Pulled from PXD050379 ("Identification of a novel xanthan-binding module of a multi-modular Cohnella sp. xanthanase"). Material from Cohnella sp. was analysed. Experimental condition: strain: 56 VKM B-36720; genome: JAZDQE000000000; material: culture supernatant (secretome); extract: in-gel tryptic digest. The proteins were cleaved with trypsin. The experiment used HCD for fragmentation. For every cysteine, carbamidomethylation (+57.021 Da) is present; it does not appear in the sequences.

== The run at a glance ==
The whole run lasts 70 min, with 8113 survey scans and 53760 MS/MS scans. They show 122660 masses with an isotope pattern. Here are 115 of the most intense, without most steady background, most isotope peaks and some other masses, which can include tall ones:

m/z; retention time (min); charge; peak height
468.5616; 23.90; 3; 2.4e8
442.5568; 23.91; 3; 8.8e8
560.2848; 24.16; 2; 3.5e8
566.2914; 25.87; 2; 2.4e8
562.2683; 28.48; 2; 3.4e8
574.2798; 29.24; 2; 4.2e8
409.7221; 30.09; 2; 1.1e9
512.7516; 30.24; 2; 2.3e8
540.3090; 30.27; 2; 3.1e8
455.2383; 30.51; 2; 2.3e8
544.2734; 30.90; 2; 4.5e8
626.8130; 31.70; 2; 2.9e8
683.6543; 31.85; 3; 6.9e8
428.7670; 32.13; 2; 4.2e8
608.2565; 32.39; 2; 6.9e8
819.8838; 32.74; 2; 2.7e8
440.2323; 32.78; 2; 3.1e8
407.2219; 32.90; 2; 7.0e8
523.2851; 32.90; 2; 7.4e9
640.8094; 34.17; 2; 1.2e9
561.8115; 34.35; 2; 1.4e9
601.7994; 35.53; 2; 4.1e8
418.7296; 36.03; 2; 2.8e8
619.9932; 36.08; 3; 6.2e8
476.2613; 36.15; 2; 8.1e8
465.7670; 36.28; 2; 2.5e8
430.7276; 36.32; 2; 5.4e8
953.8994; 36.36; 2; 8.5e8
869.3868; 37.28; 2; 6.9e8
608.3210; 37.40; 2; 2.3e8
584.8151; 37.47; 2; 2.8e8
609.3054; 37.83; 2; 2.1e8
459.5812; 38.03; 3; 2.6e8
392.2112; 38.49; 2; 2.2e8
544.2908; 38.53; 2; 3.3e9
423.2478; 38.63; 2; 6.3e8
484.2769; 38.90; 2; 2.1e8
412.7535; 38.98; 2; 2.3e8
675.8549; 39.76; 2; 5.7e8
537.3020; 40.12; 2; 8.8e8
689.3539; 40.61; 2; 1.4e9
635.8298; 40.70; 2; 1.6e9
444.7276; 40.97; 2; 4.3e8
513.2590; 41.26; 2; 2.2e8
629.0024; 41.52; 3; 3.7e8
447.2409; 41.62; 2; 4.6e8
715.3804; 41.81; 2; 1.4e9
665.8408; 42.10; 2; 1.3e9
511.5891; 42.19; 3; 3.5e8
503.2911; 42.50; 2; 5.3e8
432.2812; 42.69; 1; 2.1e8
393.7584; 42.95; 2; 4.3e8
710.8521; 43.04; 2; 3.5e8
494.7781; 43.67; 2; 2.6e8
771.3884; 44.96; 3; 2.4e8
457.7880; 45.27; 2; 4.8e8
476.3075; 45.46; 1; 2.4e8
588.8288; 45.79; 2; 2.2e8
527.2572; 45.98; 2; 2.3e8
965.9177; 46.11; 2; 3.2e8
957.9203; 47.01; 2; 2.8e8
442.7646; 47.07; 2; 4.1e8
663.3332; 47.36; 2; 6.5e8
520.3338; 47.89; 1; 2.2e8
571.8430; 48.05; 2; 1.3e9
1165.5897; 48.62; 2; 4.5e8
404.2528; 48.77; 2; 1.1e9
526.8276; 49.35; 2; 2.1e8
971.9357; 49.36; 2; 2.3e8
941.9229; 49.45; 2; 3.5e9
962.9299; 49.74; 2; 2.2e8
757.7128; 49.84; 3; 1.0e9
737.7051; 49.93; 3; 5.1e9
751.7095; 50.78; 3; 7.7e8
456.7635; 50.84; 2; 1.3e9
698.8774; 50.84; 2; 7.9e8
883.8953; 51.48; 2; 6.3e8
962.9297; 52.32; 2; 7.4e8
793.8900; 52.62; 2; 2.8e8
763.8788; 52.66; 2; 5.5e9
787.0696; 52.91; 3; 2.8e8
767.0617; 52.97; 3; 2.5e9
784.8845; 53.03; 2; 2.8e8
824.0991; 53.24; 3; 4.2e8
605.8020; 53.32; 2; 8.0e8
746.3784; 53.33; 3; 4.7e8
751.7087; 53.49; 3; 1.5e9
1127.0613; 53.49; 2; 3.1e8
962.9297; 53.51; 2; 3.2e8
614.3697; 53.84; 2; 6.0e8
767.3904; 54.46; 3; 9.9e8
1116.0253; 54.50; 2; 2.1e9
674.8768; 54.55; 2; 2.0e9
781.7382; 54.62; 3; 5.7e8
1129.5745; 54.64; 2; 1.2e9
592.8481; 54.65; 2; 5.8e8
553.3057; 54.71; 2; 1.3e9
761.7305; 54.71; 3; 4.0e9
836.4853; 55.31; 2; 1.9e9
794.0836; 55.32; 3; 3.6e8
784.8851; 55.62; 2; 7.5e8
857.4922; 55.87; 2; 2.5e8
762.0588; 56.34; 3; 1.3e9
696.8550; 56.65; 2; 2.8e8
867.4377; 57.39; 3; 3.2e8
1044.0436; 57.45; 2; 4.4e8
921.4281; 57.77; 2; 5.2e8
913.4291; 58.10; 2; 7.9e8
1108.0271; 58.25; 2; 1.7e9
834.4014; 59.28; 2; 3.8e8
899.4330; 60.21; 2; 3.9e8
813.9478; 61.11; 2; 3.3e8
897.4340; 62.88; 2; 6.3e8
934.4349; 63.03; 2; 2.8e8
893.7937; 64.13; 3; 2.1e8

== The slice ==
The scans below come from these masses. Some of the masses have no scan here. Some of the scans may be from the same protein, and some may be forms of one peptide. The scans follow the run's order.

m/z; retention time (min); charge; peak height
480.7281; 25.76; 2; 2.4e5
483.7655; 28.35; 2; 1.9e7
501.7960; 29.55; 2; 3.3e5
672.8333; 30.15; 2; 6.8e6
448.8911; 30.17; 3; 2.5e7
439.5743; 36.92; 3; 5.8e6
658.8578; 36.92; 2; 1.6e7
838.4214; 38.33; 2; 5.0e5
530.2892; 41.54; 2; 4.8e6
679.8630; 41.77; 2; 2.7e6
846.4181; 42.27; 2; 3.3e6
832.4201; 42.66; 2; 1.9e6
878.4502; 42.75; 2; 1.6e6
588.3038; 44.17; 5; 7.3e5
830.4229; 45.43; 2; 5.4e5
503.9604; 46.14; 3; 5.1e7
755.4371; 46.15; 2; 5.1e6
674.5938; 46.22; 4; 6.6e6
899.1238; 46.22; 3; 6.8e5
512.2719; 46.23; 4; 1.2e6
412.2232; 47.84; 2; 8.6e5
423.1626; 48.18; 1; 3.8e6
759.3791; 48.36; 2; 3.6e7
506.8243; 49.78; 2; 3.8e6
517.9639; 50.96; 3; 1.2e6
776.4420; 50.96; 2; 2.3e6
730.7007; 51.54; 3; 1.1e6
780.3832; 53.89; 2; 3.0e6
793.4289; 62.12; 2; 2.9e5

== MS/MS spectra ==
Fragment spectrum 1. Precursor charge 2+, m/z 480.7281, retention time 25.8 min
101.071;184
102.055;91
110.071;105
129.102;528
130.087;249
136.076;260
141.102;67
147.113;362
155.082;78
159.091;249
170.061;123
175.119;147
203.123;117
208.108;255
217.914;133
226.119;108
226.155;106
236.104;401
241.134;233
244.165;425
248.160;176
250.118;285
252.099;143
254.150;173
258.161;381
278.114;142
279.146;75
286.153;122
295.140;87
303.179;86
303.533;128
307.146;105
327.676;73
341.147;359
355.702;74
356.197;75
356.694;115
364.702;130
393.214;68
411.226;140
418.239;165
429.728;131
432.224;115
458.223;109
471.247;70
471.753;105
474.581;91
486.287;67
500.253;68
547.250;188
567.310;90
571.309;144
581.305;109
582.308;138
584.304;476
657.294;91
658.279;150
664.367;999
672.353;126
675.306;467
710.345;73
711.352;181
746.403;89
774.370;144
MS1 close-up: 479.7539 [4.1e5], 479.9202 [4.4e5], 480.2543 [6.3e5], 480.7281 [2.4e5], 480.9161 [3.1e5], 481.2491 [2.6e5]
Ions assigned:
675.306 → y5
258.161 → a2
159.091 → Imm-W
547.250 → y4
101.071 → Imm-Q
658.279 → b5
175.119 → y1
774.370 → y6
286.153 → b2
432.224 → y3
102.055 → Imm-E
657.294 → y5-H2O
303.179 → y2
Candidates:
- WVQDEQR (confidence 0.90)
Source protein: Sugar ABC transporter substrate-binding protein (chvE, A0ABT6TLF7, Cohnella hashimotonis)

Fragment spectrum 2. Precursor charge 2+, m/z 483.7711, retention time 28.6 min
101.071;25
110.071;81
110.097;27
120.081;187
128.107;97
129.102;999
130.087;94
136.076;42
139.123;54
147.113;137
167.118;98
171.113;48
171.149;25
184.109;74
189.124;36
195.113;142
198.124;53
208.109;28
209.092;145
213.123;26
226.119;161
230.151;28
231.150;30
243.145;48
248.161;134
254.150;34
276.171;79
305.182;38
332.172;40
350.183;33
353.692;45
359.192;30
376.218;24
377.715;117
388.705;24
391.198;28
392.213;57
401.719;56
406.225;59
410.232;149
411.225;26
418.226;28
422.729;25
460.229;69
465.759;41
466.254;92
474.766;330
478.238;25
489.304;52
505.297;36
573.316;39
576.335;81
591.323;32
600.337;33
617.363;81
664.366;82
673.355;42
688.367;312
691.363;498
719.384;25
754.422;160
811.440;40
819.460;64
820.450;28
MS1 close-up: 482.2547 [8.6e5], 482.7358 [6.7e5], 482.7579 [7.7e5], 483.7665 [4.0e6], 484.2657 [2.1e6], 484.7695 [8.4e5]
Ions assigned:
129.102 → y1-H2O
691.363 → y7
474.766 → p-H2O++
120.081 → Imm-F
410.232 → y8++
147.113 → y1
248.161 → y2
130.087 → y1-NH3
576.335 → y6
276.171 → b2
819.460 → y8
392.213 → y4
401.719 → y8-NH3++
673.355 → y7-H2O
305.182 → y3
505.297 → y5
359.192 → internal LSGT
230.151 → y2-H2O
391.198 → b3
Candidates:
- FKDALSGTK (confidence 0.90)
Source protein: Sugar ABC transporter substrate-binding protein (chvE, A0ABT6TLF7, Cohnella hashimotonis)

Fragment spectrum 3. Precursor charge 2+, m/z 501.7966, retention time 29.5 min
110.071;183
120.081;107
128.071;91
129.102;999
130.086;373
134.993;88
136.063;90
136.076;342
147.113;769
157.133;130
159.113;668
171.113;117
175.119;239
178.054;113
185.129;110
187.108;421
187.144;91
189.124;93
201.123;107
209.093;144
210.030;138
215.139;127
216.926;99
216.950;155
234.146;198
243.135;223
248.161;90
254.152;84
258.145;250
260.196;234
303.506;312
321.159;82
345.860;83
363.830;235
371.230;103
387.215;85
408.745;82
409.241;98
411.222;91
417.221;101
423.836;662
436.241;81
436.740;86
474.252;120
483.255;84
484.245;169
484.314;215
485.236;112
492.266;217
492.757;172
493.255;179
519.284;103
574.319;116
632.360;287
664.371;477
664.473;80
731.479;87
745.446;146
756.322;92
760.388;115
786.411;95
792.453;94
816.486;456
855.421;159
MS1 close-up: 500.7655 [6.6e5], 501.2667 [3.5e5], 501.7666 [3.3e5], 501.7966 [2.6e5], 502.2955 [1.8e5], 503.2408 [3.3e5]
Ions assigned:
129.102 → y1-H2O
147.113 → y1
159.113 → a2
816.486 → y7
187.108 → b2
130.086 → y1-NH3
632.360 → y5
258.145 → b3
484.314 → b5
745.446 → y6
371.230 → b4
408.745 → y7++
Candidates:
- SVAIIEKDK (confidence 0.95)
Source protein: Dihydrolipoyl dehydrogenase (lpdA, A0ABT6TEY0, Cohnella hashimotonis)

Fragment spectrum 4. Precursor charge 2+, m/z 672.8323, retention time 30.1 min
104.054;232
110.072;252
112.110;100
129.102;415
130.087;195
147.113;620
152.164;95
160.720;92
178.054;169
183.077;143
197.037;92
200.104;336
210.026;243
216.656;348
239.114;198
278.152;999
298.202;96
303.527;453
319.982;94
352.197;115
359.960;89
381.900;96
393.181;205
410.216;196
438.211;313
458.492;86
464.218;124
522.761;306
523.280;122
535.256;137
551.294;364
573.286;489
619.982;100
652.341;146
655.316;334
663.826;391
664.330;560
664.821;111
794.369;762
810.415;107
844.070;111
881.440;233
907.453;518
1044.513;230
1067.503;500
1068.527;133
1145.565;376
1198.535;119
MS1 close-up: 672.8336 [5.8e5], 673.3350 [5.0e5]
Ions assigned:
278.152 → y2
794.369 → y8
147.113 → y1
664.330 → p-H2O++ M+1
907.453 → y9
1067.503 → b11
573.286 → y11++
129.102 → y1-H2O
663.826 → p-H2O++
1145.565 → y11
551.294 → b5
200.104 → b2
438.211 → b4
522.761 → y10++
110.072 → Imm-H
881.440 → b9
104.054 → Imm-M
1044.513 → y10
393.181 → y3
239.114 → internal TH
410.216 → a4
130.087 → y1-NH3
652.341 → b6
183.077 → b2-NH3
535.256 → y5
464.218 → y4
352.197 → internal THL
810.415 → b8
Candidates:
- AQTHLTSAAADMK (confidence 0.99)
Source protein: Sugar ABC transporter substrate-binding protein (chvE, A0ABT6TLF7, Cohnella hashimotonis)

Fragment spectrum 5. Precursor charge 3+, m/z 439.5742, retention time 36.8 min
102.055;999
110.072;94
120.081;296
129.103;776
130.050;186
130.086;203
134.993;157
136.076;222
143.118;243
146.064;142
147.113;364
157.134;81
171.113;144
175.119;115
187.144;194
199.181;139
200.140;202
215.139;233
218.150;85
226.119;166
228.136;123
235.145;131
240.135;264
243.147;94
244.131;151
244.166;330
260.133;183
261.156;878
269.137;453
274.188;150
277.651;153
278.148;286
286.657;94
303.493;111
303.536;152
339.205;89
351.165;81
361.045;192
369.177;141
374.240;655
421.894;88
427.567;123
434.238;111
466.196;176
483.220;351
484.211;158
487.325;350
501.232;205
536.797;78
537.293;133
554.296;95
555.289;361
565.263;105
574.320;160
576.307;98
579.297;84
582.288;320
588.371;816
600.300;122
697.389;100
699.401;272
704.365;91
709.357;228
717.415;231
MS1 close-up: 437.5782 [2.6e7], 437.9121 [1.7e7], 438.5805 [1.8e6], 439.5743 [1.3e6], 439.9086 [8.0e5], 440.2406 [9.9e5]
Ions assigned:
102.055 → a1
261.156 → y2
588.371 → y5
129.103 → y1-H2O
374.240 → y3
147.113 → y1
483.220 → b4-H2O
487.325 → y4
244.166 → y4++
582.288 → b5-H2O
699.401 → y6-H2O
240.135 → b2-H2O
215.139 → internal TL
717.415 → y6
501.232 → b4
130.086 → y1-NH3
200.140 → internal IN-CO
187.144 → internal TL-CO
244.131 → y2-NH3
369.177 → b3-H2O
228.136 → internal IN
600.300 → b5
243.147 → y2-H2O
Candidates:
- EKENVETLINK (confidence 0.99)
Source protein: Sugar ABC transporter substrate-binding protein (chvE, A0ABT6TLF7, Cohnella hashimotonis)

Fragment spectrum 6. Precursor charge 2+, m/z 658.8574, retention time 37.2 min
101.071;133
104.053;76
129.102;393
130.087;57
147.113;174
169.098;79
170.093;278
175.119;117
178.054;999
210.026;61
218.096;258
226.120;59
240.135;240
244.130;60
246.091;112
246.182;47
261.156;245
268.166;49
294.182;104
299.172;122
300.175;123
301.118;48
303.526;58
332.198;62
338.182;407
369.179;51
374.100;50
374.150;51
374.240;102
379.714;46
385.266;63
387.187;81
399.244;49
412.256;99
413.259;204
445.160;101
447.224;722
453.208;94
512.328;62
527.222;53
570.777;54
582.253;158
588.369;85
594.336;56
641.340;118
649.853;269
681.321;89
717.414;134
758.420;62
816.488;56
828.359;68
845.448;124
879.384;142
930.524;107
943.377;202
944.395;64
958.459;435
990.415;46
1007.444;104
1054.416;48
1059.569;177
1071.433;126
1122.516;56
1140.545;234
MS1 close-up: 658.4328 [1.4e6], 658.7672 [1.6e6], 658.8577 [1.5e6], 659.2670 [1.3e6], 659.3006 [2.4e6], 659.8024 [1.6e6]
Same neutral mass as scan 5, at another charge and at about the same time. Recurring here: scan 5's y1, y2, y3, y5 and y6.
Ions assigned:
129.102 → y1-H2O
649.853 → p-H2O++
261.156 → y2
240.135 → b2-H2O
1059.569 → y9
147.113 → y1
717.414 → y6
930.524 → y8
374.240 → y3
588.369 → y5
387.187 → b3
244.130 → y2-NH3
130.087 → y1-NH3
816.488 → y7
594.336 → y10++
369.179 → b3-H2O
Candidates:
- EKENVETLINK (confidence 0.99)
Source protein: Sugar ABC transporter substrate-binding protein (chvE, A0ABT6TLF7, Cohnella hashimotonis)
Another precursor seems to contribute: NMQDM(+15.99)VEDYR, charge 2, m/z 658.77; its peaks: y1 175.119, b2 246.091, y2 338.182, b3 374.150, y3 453.208, y4 582.253, y5 681.321, y6 828.359, y7 943.377

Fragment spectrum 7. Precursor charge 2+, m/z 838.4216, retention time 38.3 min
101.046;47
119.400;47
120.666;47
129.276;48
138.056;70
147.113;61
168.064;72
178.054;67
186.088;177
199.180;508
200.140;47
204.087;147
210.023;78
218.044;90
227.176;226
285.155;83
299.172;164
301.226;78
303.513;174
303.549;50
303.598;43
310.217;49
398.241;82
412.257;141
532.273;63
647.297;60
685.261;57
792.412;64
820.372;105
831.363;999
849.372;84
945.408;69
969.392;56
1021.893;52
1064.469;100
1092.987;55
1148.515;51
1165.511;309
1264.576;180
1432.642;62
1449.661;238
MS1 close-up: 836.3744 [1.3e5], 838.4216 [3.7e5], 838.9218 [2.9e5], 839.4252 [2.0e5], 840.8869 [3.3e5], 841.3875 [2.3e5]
Ions assigned:
831.363 → y7-H2O
199.180 → a2
1165.511 → y10
1449.661 → y13
227.176 → b2
1264.576 → y11
186.088 → internal GQ
299.172 → internal IGQ
412.257 → b4
1064.469 → y9
849.372 → y7
285.155 → internal GQV
398.241 → internal IGQV
945.408 → y8-H2O
532.273 → y5
1432.642 → y13-NH3
147.113 → y1
647.297 → y6
200.140 → y2-H2O
Candidates:
- IIGQVTTNW(+15.99)DANEAK (confidence 0.90)
Source protein: Sugar ABC transporter substrate-binding protein (chvE, A0ABT6TLF7, Cohnella hashimotonis)

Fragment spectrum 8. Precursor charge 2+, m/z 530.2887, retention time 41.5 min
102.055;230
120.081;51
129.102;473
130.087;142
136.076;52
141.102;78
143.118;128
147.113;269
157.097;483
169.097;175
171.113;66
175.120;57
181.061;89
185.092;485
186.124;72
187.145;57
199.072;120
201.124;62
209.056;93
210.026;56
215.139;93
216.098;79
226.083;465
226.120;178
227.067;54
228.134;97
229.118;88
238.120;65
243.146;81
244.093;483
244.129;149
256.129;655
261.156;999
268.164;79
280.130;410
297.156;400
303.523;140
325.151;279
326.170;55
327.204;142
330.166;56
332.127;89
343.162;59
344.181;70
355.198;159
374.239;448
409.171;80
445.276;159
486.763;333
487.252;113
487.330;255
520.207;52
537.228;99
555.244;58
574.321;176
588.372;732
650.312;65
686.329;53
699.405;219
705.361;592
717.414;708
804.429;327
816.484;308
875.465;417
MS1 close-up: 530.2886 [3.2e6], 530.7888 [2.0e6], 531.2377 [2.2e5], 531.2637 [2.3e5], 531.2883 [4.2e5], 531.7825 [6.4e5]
Relative to scan 6, this peptide measures about 257.14 Da lighter. Shared peaks include that scan's y1, y2, y3, y5, y6 and y7.
Ions assigned:
261.156 → y2
588.372 → y5
717.414 → y6
244.093 → b2
129.102 → y1-H2O
226.083 → b2-H2O
374.239 → y3
816.484 → y7
325.151 → b3-H2O
147.113 → y1
102.055 → a1
699.405 → y6-H2O
244.129 → y2-NH3
130.087 → y1-NH3
228.134 → internal IN
215.139 → internal TL
229.118 → internal VE
243.146 → y2-H2O
216.098 → a2
344.181 → internal ETL
201.124 → internal VE-CO
343.162 → b3
555.244 → b5-H2O
187.145 → internal TL-CO
330.166 → internal VET
326.170 → internal ETL-H2O
227.067 → b2-NH3
Candidates:
- ENVETLINK (confidence 0.99)
Source protein: Sugar ABC transporter substrate-binding protein (chvE, A0ABT6TLF7, Cohnella hashimotonis)

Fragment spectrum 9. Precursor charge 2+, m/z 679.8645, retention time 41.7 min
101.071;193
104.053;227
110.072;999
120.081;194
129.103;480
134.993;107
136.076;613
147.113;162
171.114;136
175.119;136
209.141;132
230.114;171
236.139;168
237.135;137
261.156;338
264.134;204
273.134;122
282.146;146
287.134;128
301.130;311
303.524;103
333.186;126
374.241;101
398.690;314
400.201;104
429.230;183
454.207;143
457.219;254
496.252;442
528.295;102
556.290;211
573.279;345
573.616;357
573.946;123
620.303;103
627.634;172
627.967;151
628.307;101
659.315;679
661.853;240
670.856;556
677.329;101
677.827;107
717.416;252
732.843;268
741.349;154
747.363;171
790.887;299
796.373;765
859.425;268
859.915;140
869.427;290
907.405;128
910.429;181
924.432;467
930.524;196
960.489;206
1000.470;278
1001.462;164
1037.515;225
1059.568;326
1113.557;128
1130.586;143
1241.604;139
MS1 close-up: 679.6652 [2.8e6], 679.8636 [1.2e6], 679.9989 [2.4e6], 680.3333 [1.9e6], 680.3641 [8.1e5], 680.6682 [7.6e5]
Ions assigned:
670.856 → p-H2O++
129.103 → y1-H2O
261.156 → y2
1059.568 → y9
717.416 → y6
930.524 → y8
147.113 → y1
282.146 → b2-H2O
374.241 → y3
Candidates:
- (+42.01)-EKENVETLINK (confidence 0.35)
Source protein: Sugar ABC transporter substrate-binding protein (chvE, A0ABT6TLF7, Cohnella hashimotonis), if the peptide is right

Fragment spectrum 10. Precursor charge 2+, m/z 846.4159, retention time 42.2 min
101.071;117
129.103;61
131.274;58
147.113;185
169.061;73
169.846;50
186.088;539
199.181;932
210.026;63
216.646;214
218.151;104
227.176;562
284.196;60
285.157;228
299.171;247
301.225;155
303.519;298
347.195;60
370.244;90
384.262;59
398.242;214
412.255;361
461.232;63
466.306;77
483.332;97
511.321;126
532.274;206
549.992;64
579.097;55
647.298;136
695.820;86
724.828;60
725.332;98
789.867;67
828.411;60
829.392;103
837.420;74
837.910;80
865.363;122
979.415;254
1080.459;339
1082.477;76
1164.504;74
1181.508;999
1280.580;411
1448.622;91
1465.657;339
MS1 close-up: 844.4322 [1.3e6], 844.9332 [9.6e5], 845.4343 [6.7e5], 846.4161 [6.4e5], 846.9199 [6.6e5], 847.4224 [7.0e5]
Compared with scan 7, the neutral mass is about 15.99 Da heavier. Recurring here: scan 7's b2, b4, y1, y5 and y6. Shifted by that mass: that scan's y7 to 865.363, y9 to 1080.459, y10 to 1181.508, y11 to 1280.580, y13 to 1465.657.
Ions assigned:
1181.508 → y10
199.181 → a2
227.176 → b2
186.088 → internal GQ
1280.580 → y11
412.255 → b4
1465.657 → y13
1080.459 → y9
979.415 → y8
299.171 → internal IGQ
285.157 → internal GQV
398.242 → internal IGQV
532.274 → y5
147.113 → y1
647.298 → y6
511.321 → b5
865.363 → y7
101.071 → Imm-Q
218.151 → y2
725.332 → y13-NH3++ M+1
483.332 → a5
1448.622 → y13-NH3
695.820 → y12-H2O++
837.910 → p-NH3++
837.420 → p-H2O++
789.867 → y14++
461.232 → y4
129.103 → y1-H2O
284.196 → b3
347.195 → y3
724.828 → y13-NH3++
384.262 → a4
Candidates:
- IIGQVTTNW(+31.99)DANEAK (confidence 0.90)
Source protein: Sugar ABC transporter substrate-binding protein (chvE, A0ABT6TLF7, Cohnella hashimotonis)

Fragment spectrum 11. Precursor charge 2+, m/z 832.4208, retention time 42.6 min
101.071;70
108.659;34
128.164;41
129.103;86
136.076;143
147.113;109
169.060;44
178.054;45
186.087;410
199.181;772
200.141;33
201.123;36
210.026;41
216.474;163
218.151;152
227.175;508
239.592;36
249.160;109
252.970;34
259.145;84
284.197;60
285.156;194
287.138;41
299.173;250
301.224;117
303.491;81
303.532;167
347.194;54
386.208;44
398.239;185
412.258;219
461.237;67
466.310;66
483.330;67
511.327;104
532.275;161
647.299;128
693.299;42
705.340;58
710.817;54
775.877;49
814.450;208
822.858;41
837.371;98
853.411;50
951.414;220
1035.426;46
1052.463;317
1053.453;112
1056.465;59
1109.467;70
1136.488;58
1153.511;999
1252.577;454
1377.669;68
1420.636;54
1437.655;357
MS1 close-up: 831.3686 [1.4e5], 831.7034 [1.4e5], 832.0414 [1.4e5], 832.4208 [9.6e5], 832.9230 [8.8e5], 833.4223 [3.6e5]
Relative to scan 7, the neutral mass is about 12.00 Da lighter. Shared peaks include scan 7's b2, b4, y1, y5 and y6. Moved by the same mass: that scan's y7 to 837.371, y9 to 1052.463, y10 to 1153.511, y11 to 1252.577, y13 to 1437.655.
Ions assigned:
1153.511 → y10
199.181 → a2
227.175 → b2
1252.577 → y11
186.087 → internal GQ
1437.655 → y13
1052.463 → y9
299.173 → internal IGQ
951.414 → y8
412.258 → b4
285.156 → internal GQV
398.239 → internal IGQV
532.275 → y5
218.151 → y2
647.299 → y6
147.113 → y1
511.327 → b5
837.371 → y7
129.103 → y1-H2O
101.071 → Imm-Q
461.237 → y4
483.330 → a5
284.197 → b3
1136.488 → y10-NH3
347.194 → y3
1420.636 → y13-NH3
710.817 → y13-NH3++
775.877 → y14++
1035.426 → y9-NH3
201.123 → y2-NH3
200.141 → y2-H2O
Candidates:
- IIGQVTTNW(+3.99)DANEAK (confidence 0.90)
Source protein: Sugar ABC transporter substrate-binding protein (chvE, A0ABT6TLF7, Cohnella hashimotonis)

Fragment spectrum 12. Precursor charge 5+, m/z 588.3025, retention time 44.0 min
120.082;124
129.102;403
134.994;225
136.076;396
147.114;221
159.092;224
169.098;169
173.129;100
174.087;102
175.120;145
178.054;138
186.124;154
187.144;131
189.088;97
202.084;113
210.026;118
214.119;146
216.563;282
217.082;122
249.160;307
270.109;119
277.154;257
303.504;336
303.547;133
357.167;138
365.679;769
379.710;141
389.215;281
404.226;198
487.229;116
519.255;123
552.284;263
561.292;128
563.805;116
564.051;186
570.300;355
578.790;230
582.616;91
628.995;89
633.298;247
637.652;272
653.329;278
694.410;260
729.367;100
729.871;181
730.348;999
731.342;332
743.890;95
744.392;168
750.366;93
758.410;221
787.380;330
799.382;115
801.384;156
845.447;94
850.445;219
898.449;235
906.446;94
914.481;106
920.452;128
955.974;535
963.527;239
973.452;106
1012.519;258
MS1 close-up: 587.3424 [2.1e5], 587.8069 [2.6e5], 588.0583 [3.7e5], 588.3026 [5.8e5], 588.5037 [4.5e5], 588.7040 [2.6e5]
Ions assigned:
730.348 → y7
365.679 → y7++
955.974 → b19++
637.652 → b19+++
1012.519 → b20++
633.298 → y6
404.226 → y4
801.384 → y8
214.119 → internal AAA
175.120 → y1
357.167 → y7-NH3++
920.452 → b18++
519.255 → y5
914.481 → y9
Candidates:
- NKAQTHLTSAAADMKGDVAILAPNDGTAR (confidence 0.90)
Source protein: Sugar ABC transporter substrate-binding protein (chvE, A0ABT6TLF7, Cohnella hashimotonis)

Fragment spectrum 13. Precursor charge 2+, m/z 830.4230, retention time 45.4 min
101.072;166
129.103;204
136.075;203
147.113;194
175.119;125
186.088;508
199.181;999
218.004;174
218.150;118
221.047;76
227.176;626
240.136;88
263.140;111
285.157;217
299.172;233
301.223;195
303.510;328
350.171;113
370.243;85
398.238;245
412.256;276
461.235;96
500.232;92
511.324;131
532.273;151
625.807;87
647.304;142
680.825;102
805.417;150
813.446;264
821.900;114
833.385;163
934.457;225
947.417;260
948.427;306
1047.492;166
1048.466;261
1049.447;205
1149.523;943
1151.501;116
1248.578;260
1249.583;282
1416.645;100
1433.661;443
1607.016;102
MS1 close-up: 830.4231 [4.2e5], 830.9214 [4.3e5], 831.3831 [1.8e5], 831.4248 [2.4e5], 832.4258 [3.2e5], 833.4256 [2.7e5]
Relative to scan 11, the neutral mass is about 4.00 Da lighter. Recurring here: that scan's b2, b4, b5, y1, y2, y4, y5 and y6. Shifted by that mass: scan 11's y7 to 833.385, y8 to 947.417, y9 to 1048.466, y10 to 1149.523, y11 to 1248.578.
Ions assigned:
199.181 → a2
1149.523 → y10
227.176 → b2
186.088 → internal GQ
1433.661 → y13
948.427 → y8 M+1
1249.583 → y11 M+1
412.256 → b4
1048.466 → y9
1248.578 → y11
947.417 → y8
398.238 → internal IGQV
299.172 → internal IGQ
285.157 → internal GQV
129.103 → y1-H2O
147.113 → y1
101.072 → Imm-Q
833.385 → y7
532.273 → y5
647.304 → y6
511.324 → b5
218.150 → y2
821.900 → p-NH3++
1416.645 → y13-NH3
461.235 → y4
Candidates:
- IIGQVTTNWDANEAK (confidence 0.99)
Source protein: Sugar ABC transporter substrate-binding protein (chvE, A0ABT6TLF7, Cohnella hashimotonis)

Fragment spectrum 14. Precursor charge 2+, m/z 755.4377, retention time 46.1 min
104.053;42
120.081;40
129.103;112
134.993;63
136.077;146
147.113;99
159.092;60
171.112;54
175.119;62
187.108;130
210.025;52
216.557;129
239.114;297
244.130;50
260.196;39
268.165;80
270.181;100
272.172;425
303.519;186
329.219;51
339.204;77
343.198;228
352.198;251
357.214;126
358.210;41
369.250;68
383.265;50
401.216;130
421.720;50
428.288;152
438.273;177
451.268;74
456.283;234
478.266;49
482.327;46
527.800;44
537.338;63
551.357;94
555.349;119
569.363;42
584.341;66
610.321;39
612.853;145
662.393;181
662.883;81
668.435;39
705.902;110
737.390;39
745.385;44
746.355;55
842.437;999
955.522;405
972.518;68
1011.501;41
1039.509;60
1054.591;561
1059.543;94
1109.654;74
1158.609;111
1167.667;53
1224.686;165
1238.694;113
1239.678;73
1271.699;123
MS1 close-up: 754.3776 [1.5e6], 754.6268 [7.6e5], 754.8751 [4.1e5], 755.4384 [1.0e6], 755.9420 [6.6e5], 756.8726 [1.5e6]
Ions assigned:
842.437 → y7
1054.591 → y9
272.172 → y2
955.522 → y8
456.283 → b5
343.198 → b4
662.393 → y12++
438.273 → b5-H2O
1224.686 → y11
428.288 → a5
612.853 → y11++
187.108 → b2
401.216 → y3
357.214 → internal SVGI
555.349 → b6
1238.694 → b12
705.902 → y13++
270.181 → internal VGI
268.165 → b3-H2O
1109.654 → b11
369.250 → internal VGIV
584.341 → y10++
537.338 → b6-H2O
175.119 → y1
171.112 → internal GI
1167.667 → y10
421.720 → y7++
244.130 → internal KD
383.265 → internal GIVL
478.266 → y8++
527.800 → y9++
745.385 → y6
668.435 → b7
Candidates:
- VSVGIVLPTKDEPR (confidence 0.99)
Source protein: Sugar ABC transporter substrate-binding protein (chvE, A0ABT6TLF7, Cohnella hashimotonis)

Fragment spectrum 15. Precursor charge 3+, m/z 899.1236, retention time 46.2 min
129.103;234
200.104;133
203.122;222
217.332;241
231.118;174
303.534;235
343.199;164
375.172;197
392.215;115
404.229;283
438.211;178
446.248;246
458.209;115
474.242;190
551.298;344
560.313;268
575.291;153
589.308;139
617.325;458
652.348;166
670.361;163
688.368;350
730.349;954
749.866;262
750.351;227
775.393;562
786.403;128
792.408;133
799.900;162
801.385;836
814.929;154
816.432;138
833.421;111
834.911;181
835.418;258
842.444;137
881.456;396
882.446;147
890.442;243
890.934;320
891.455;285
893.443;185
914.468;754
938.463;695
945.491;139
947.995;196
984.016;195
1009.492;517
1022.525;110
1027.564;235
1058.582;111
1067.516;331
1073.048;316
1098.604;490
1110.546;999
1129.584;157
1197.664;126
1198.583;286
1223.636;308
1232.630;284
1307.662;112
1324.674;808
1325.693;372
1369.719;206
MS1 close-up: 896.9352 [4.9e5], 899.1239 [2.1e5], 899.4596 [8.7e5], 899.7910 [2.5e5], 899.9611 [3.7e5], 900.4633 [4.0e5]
Relative to scan 12, the neutral mass is about 242.13 Da lighter. Recurring here: that scan's y4, y7, y8 and y9. Moved by the same mass, divided by the ion's charge: scan 12's b19++ to 834.911 (b17++ here), b20++ to 891.455 (b18++ here).
Ions assigned:
730.349 → y7
801.385 → y8
914.468 → y9
1098.604 → y11
881.456 → b9
551.298 → b5
1067.516 → b11
1073.048 → y22++
1198.583 → b12
891.455 → b18++
404.229 → y4
749.866 → b15++
835.418 → b17++ M+1
1027.564 → y10
1369.719 → y14
375.172 → internal DMK
947.995 → b19++
893.443 → p-NH3+++
834.911 → b17++
438.211 → b4
652.348 → b6
1129.584 → y23++
814.929 → y16++
882.446 → b18-H2O++
200.104 → b2
792.408 → b8-H2O
1197.664 → y12
1022.525 → y21++
Candidates:
- AQTHLTSAAADMKGDVAILAPNDGTAR (confidence 0.99)
Source protein: Sugar ABC transporter substrate-binding protein (chvE, A0ABT6TLF7, Cohnella hashimotonis)

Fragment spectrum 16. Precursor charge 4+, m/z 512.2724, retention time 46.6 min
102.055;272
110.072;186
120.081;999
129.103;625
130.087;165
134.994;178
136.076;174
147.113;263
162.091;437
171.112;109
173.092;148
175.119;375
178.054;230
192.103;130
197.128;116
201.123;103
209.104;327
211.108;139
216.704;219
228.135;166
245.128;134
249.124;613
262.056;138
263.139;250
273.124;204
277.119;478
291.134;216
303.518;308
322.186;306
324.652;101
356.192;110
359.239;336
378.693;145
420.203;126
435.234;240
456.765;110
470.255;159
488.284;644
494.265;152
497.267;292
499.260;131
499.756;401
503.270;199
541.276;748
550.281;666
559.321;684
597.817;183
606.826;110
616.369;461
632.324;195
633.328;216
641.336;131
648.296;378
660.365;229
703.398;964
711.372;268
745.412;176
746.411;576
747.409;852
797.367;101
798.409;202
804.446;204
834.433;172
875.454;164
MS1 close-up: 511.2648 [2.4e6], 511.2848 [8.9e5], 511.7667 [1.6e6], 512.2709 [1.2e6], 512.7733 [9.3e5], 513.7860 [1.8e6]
Ions assigned:
747.409 → y7
541.276 → b10-H2O++
559.321 → y5
550.281 → b10++
488.284 → y4
499.756 → b9++
175.119 → y1
359.239 → y3
209.104 → b2
322.186 → b3
102.055 → Imm-E
435.234 → b8++
660.365 → y6
110.072 → Imm-H
597.817 → b11-H2O++
834.433 → y8
378.693 → b7++
641.336 → b12-H2O++
606.826 → b11++
Candidates:
- AHIPHAELETLSSTAEAIR (confidence 0.99)
Source protein: Prephenate dehydratase (pheA, A0ABT6TDG7, Cohnella hashimotonis)

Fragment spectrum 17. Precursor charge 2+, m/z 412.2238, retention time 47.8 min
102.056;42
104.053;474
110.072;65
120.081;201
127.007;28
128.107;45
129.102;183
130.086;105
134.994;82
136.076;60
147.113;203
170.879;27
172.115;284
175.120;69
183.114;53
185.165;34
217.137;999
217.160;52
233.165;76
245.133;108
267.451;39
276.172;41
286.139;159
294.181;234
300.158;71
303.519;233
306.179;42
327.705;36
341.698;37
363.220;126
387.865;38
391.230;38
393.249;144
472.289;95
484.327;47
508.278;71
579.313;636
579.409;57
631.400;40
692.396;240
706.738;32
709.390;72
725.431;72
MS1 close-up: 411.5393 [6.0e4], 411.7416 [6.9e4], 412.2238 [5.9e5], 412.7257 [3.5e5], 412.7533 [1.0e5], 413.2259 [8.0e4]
Ions assigned:
217.137 → a2
579.313 → y5
104.053 → Imm-M
692.396 → y6
294.181 → y2
147.113 → y1
120.081 → Imm-F
129.102 → y1-H2O
286.139 → internal ADV
393.249 → y3
245.133 → b2
130.086 → y1-NH3
300.158 → internal IAD
508.278 → y4
276.172 → y2-H2O
Candidates:
- MIADVFK (confidence 0.99)
Source protein: Prephenate dehydratase (pheA, A0ABT6TDG7, Cohnella hashimotonis)

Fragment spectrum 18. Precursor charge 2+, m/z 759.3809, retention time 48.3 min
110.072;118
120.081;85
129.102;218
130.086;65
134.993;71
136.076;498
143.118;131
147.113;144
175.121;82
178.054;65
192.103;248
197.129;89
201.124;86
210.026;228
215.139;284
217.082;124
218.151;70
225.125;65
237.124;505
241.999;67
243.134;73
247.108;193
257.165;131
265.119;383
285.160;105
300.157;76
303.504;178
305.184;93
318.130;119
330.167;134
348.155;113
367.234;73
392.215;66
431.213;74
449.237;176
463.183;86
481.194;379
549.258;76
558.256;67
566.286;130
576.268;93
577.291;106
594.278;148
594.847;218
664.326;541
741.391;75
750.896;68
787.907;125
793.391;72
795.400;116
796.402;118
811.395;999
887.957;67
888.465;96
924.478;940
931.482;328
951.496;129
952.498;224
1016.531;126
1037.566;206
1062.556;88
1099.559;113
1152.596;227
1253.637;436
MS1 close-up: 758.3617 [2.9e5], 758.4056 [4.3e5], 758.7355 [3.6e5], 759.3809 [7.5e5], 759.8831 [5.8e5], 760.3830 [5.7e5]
Ions assigned:
811.395 → y8
924.478 → y9
664.326 → y7
237.124 → a2
136.076 → Imm-Y
1253.637 → y12
265.119 → b2
481.194 → b4
1152.596 → y11
129.102 → y1-H2O
1037.566 → y10
247.108 → b2-H2O
449.237 → y5
594.278 → b5
147.113 → y1
330.167 → internal TDI
566.286 → a5
217.082 → internal TD
318.130 → internal TTD
348.155 → b3-H2O
577.291 → y6
305.184 → y3
576.268 → b5-H2O
201.124 → y2-NH3
463.183 → b4-H2O
120.081 → Imm-F
431.213 → internal TTDI
793.391 → y8-H2O
218.151 → y2
392.215 → y4
130.086 → y1-NH3
Candidates:
- YTTDILFSQGSSAK (confidence 0.99)
Source protein: Sugar ABC transporter substrate-binding protein (chvE, A0ABT6TLF7, Cohnella hashimotonis)

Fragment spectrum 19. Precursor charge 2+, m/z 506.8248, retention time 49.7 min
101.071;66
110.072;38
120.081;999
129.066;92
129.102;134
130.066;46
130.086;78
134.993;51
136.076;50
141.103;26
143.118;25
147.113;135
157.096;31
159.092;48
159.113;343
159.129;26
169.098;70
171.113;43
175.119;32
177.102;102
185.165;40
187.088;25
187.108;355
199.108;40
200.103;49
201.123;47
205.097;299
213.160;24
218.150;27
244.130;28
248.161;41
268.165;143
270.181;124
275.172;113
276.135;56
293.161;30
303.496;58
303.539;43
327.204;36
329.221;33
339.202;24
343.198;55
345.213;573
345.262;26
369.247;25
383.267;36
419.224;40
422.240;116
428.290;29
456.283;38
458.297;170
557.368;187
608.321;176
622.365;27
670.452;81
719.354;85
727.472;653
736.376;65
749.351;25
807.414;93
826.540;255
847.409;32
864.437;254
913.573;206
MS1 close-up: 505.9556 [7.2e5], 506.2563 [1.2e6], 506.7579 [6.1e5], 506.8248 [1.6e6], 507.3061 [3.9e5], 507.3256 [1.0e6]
Against scan 14, the neutral mass is about 497.23 Da lighter. Shared peaks include that scan's b2, b4 and b5. Moved by the same mass: that scan's y6 to 248.161 (y2 here), y7 to 345.213 (y3 here), y8 to 458.297 (y4 here), y9 to 557.368 (y5 here), y10 to 670.452 (y6 here).
Ions assigned:
727.472 → y7
345.213 → y3
187.108 → b2
159.113 → a2
826.540 → y8
913.573 → y9
557.368 → y5
458.297 → y4
268.165 → b3-H2O
147.113 → y1
129.102 → y1-H2O
270.181 → y5-H2O++
670.452 → y6
130.086 → y1-NH3
169.098 → b2-H2O
343.198 → b4
171.113 → internal GI
248.161 → y2
185.165 → internal IV-CO
199.108 → internal PT
456.283 → b5
327.204 → y3-H2O
383.267 → internal GIVL
157.096 → internal VG
428.290 → a5
244.130 → internal SVG
143.118 → internal GI-CO
213.160 → internal IV
Candidates:
- VSVGIVLPTK (confidence 0.99)
Source protein: Sugar ABC transporter substrate-binding protein (chvE, A0ABT6TLF7, Cohnella hashimotonis)
Another precursor seems to contribute: FGAQWFGAK, charge 2, m/z 506.26; its peaks: b2 205.097, y2 218.150, y3 275.172, b3 276.135, y4 422.240, y5 608.321, y6 736.376, y7 807.414, y8 864.437

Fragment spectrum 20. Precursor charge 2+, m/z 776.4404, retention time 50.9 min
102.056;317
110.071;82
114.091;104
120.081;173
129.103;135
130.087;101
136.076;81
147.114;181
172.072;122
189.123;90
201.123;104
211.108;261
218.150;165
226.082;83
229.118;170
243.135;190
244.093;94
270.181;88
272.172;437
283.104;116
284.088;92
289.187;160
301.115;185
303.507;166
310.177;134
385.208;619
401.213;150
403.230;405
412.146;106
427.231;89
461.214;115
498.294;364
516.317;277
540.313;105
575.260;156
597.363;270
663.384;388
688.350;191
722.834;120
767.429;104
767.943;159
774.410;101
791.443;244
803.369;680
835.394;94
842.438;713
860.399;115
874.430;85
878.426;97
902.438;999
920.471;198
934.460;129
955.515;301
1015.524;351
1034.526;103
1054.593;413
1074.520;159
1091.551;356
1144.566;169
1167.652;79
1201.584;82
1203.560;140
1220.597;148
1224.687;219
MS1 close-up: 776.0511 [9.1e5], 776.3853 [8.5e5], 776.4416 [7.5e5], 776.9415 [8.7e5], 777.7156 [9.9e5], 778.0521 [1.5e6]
Compared with scan 14, the neutral mass is about 42.01 Da heavier. The peaks in common include that scan's y2, y3, y7, y8, y9, y10 and y11. Moved by the same mass: that scan's b2 to 229.118, b4 to 385.208, b5 to 498.294, b6 to 597.363.
Ions assigned:
842.438 → y7
385.208 → b4
272.172 → y2
1054.593 → y9
498.294 → b5
102.056 → Imm-E
955.515 → y8
597.363 → b6
211.108 → b2-H2O
1224.687 → y11
229.118 → b2
401.213 → y3
310.177 → b3-H2O
114.091 → a1
767.429 → p-H2O++
201.123 → a2
270.181 → internal VGI
1167.652 → y10
Candidates:
- (+42.01)-VSVGIVLPTKDEPR (confidence 0.85)
Source protein: Sugar ABC transporter substrate-binding protein (chvE, A0ABT6TLF7, Cohnella hashimotonis)

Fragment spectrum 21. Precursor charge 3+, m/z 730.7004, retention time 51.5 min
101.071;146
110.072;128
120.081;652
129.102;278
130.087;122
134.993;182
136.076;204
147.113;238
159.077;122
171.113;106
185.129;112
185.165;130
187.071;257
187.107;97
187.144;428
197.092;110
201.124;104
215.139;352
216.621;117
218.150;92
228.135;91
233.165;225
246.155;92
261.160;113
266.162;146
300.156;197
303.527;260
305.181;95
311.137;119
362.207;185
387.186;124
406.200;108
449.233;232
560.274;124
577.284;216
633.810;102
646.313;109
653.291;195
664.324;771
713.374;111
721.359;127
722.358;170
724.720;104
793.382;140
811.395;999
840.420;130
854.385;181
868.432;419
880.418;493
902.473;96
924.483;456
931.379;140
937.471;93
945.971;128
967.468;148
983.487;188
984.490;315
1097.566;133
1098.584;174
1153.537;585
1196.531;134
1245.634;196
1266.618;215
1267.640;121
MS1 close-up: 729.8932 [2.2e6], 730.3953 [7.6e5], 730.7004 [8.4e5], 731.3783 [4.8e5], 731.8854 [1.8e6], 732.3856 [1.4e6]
Against scan 18, the neutral mass is about 672.33 Da heavier. Shared peaks include scan 18's y1, y2, y3, y5, y6, y7, y8 and y9. Shifted by that mass: scan 18's b2 to 937.471 (b9 here), b4 to 1153.537 (b11 here), b5 to 1266.618 (b12 here).
Ions assigned:
811.395 → y8
664.324 → y7
120.081 → Imm-F
1153.537 → b11
924.483 → y9
129.102 → y1-H2O
187.071 → b2
147.113 → y1
449.233 → y5
233.165 → internal LF-CO
577.284 → y6
1266.618 → b12
136.076 → Imm-Y
300.156 → b3
101.071 → Imm-Q
793.382 → y8-H2O
945.971 → y18++
387.186 → b4
560.274 → y6-NH3
159.077 → a2
130.087 → y1-NH3
261.160 → internal LF
185.129 → internal AL
646.313 → y7-H2O
406.200 → y8++
201.124 → y2-NH3
633.810 → b12++
902.473 → y17++
305.181 → y3
937.471 → b9
218.150 → y2
Candidates:
- DALSGTKYTTDILFSQGSSAK (confidence 0.99)
Source protein: Sugar ABC transporter substrate-binding protein (chvE, A0ABT6TLF7, Cohnella hashimotonis)

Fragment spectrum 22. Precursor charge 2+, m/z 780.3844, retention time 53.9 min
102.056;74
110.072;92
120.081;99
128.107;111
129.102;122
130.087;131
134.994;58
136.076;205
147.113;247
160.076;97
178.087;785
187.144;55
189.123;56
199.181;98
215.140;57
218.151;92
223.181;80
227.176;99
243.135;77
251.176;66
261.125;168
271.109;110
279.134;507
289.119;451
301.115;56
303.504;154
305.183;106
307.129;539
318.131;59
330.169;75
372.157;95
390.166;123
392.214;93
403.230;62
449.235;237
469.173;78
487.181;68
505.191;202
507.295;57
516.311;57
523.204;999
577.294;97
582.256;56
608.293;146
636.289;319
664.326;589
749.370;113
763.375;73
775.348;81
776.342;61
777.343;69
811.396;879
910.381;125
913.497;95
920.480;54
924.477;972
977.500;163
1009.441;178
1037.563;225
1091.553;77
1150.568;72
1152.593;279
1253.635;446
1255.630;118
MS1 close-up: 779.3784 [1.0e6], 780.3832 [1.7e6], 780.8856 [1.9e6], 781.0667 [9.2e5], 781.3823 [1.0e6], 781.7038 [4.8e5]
Compared with scan 18, this peptide measures about 42.01 Da heavier. Recurring here: scan 18's y5, y6, y7, y8, y9, y10, y11 and y12. Moved by the same mass: scan 18's b2 to 307.129, b4 to 523.204, b5 to 636.289.
Ions assigned:
523.204 → b4
924.477 → y9
811.396 → y8
178.087 → a1
664.326 → y7
307.129 → b2
279.134 → a2
289.119 → b2-H2O
1253.635 → y12
636.289 → b5
1152.593 → y11
147.113 → y1
449.235 → y5
1037.563 → y10
136.076 → Imm-Y
505.191 → b4-H2O
608.293 → a5
130.087 → y1-NH3
390.166 → b3-H2O
129.102 → y1-H2O
749.370 → b6
305.183 → y3
227.176 → internal IL
120.081 → Imm-F
199.181 → internal IL-CO
577.294 → y6
392.214 → y4
218.151 → y2
330.169 → internal TDI
318.131 → internal TTD
Candidates:
- (+42.01)-YTTDILFSQGSSAK (confidence 0.85)
Source protein: Sugar ABC transporter substrate-binding protein (chvE, A0ABT6TLF7, Cohnella hashimotonis)

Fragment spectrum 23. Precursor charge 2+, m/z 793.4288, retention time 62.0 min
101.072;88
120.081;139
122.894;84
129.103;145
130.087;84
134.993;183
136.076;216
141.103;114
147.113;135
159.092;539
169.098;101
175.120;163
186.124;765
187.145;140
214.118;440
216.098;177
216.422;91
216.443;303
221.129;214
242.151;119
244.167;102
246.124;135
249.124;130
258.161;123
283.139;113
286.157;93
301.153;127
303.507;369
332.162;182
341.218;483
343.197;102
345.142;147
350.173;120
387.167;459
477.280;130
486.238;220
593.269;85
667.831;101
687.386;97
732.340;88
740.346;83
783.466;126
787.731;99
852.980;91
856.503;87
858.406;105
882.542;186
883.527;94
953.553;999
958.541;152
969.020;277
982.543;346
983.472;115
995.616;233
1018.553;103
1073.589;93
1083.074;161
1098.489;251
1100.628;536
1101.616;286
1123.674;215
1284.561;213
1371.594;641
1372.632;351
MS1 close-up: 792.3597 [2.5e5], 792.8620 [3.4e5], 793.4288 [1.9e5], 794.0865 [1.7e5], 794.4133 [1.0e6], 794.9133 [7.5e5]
Ions assigned:
953.553 → y9
159.092 → Imm-W
1100.628 → y10
387.167 → b3
486.238 → b4
175.120 → y1
120.081 → Imm-F
477.280 → y9++
101.072 → Imm-Q
856.503 → y8
Candidates:
- AEWVFPAVQNLVGR (confidence 0.70)
Source protein: Prephenate dehydratase (pheA, A0ABT6TDG7, Cohnella hashimotonis), if the peptide is right

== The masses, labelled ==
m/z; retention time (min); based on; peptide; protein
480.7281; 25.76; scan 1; WVQDEQR; chvE
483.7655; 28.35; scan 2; FKDALSGTK; chvE
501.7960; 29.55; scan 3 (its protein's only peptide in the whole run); SVAIIEKDK; lpdA (rests on one peptide)
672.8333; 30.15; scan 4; AQTHLTSAAADMK; chvE
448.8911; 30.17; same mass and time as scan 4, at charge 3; AQTHLTSAAADMK; chvE
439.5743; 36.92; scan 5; EKENVETLINK; chvE
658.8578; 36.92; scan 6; EKENVETLINK; chvE
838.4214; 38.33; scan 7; IIGQVTTNW(+15.99)DANEAK; chvE
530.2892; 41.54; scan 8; ENVETLINK; chvE
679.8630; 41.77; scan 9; (+42.01)-EKENVETLINK (only a guess); chvE, if the peptide is right
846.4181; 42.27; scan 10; IIGQVTTNW(+31.99)DANEAK; chvE
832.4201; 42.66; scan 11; IIGQVTTNW(+3.99)DANEAK; chvE
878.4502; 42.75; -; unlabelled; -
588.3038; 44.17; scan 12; NKAQTHLTSAAADMKGDVAILAPNDGTAR; chvE
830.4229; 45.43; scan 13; IIGQVTTNWDANEAK; chvE
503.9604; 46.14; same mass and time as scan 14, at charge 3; VSVGIVLPTKDEPR; chvE
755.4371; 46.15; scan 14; VSVGIVLPTKDEPR; chvE
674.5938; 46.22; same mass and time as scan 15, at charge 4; AQTHLTSAAADMKGDVAILAPNDGTAR; chvE
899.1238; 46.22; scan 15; AQTHLTSAAADMKGDVAILAPNDGTAR; chvE
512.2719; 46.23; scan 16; AHIPHAELETLSSTAEAIR; pheA
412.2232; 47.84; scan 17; MIADVFK; pheA
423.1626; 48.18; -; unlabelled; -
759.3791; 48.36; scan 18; YTTDILFSQGSSAK; chvE
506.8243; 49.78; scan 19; VSVGIVLPTK; chvE
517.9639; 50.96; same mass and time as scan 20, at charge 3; (+42.01)-VSVGIVLPTKDEPR; chvE
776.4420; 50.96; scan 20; (+42.01)-VSVGIVLPTKDEPR; chvE
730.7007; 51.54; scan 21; DALSGTKYTTDILFSQGSSAK; chvE
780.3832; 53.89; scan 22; (+42.01)-YTTDILFSQGSSAK; chvE
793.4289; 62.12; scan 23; AEWVFPAVQNLVGR (uncertain); pheA, if the peptide is right

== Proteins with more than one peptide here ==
- Scans 1, 2, 4, 5, 6, 7, 8, 10, 11, 12, 13, 14, 15, 18, 19, 20, 21 and 22: 12 peptides of Sugar ABC transporter substrate-binding protein (chvE, A0ABT6TLF7, Cohnella hashimotonis). These scans cover residues 33-87 and 216-259 of its 368 residues. Scan 9 may belong here too.
- Scans 16 and 17: 2 peptides of Prephenate dehydratase (pheA, A0ABT6TDG7, Cohnella hashimotonis). These scans cover residues 36-42 and 136-154 of its 298 residues. Scan 23 may belong here too.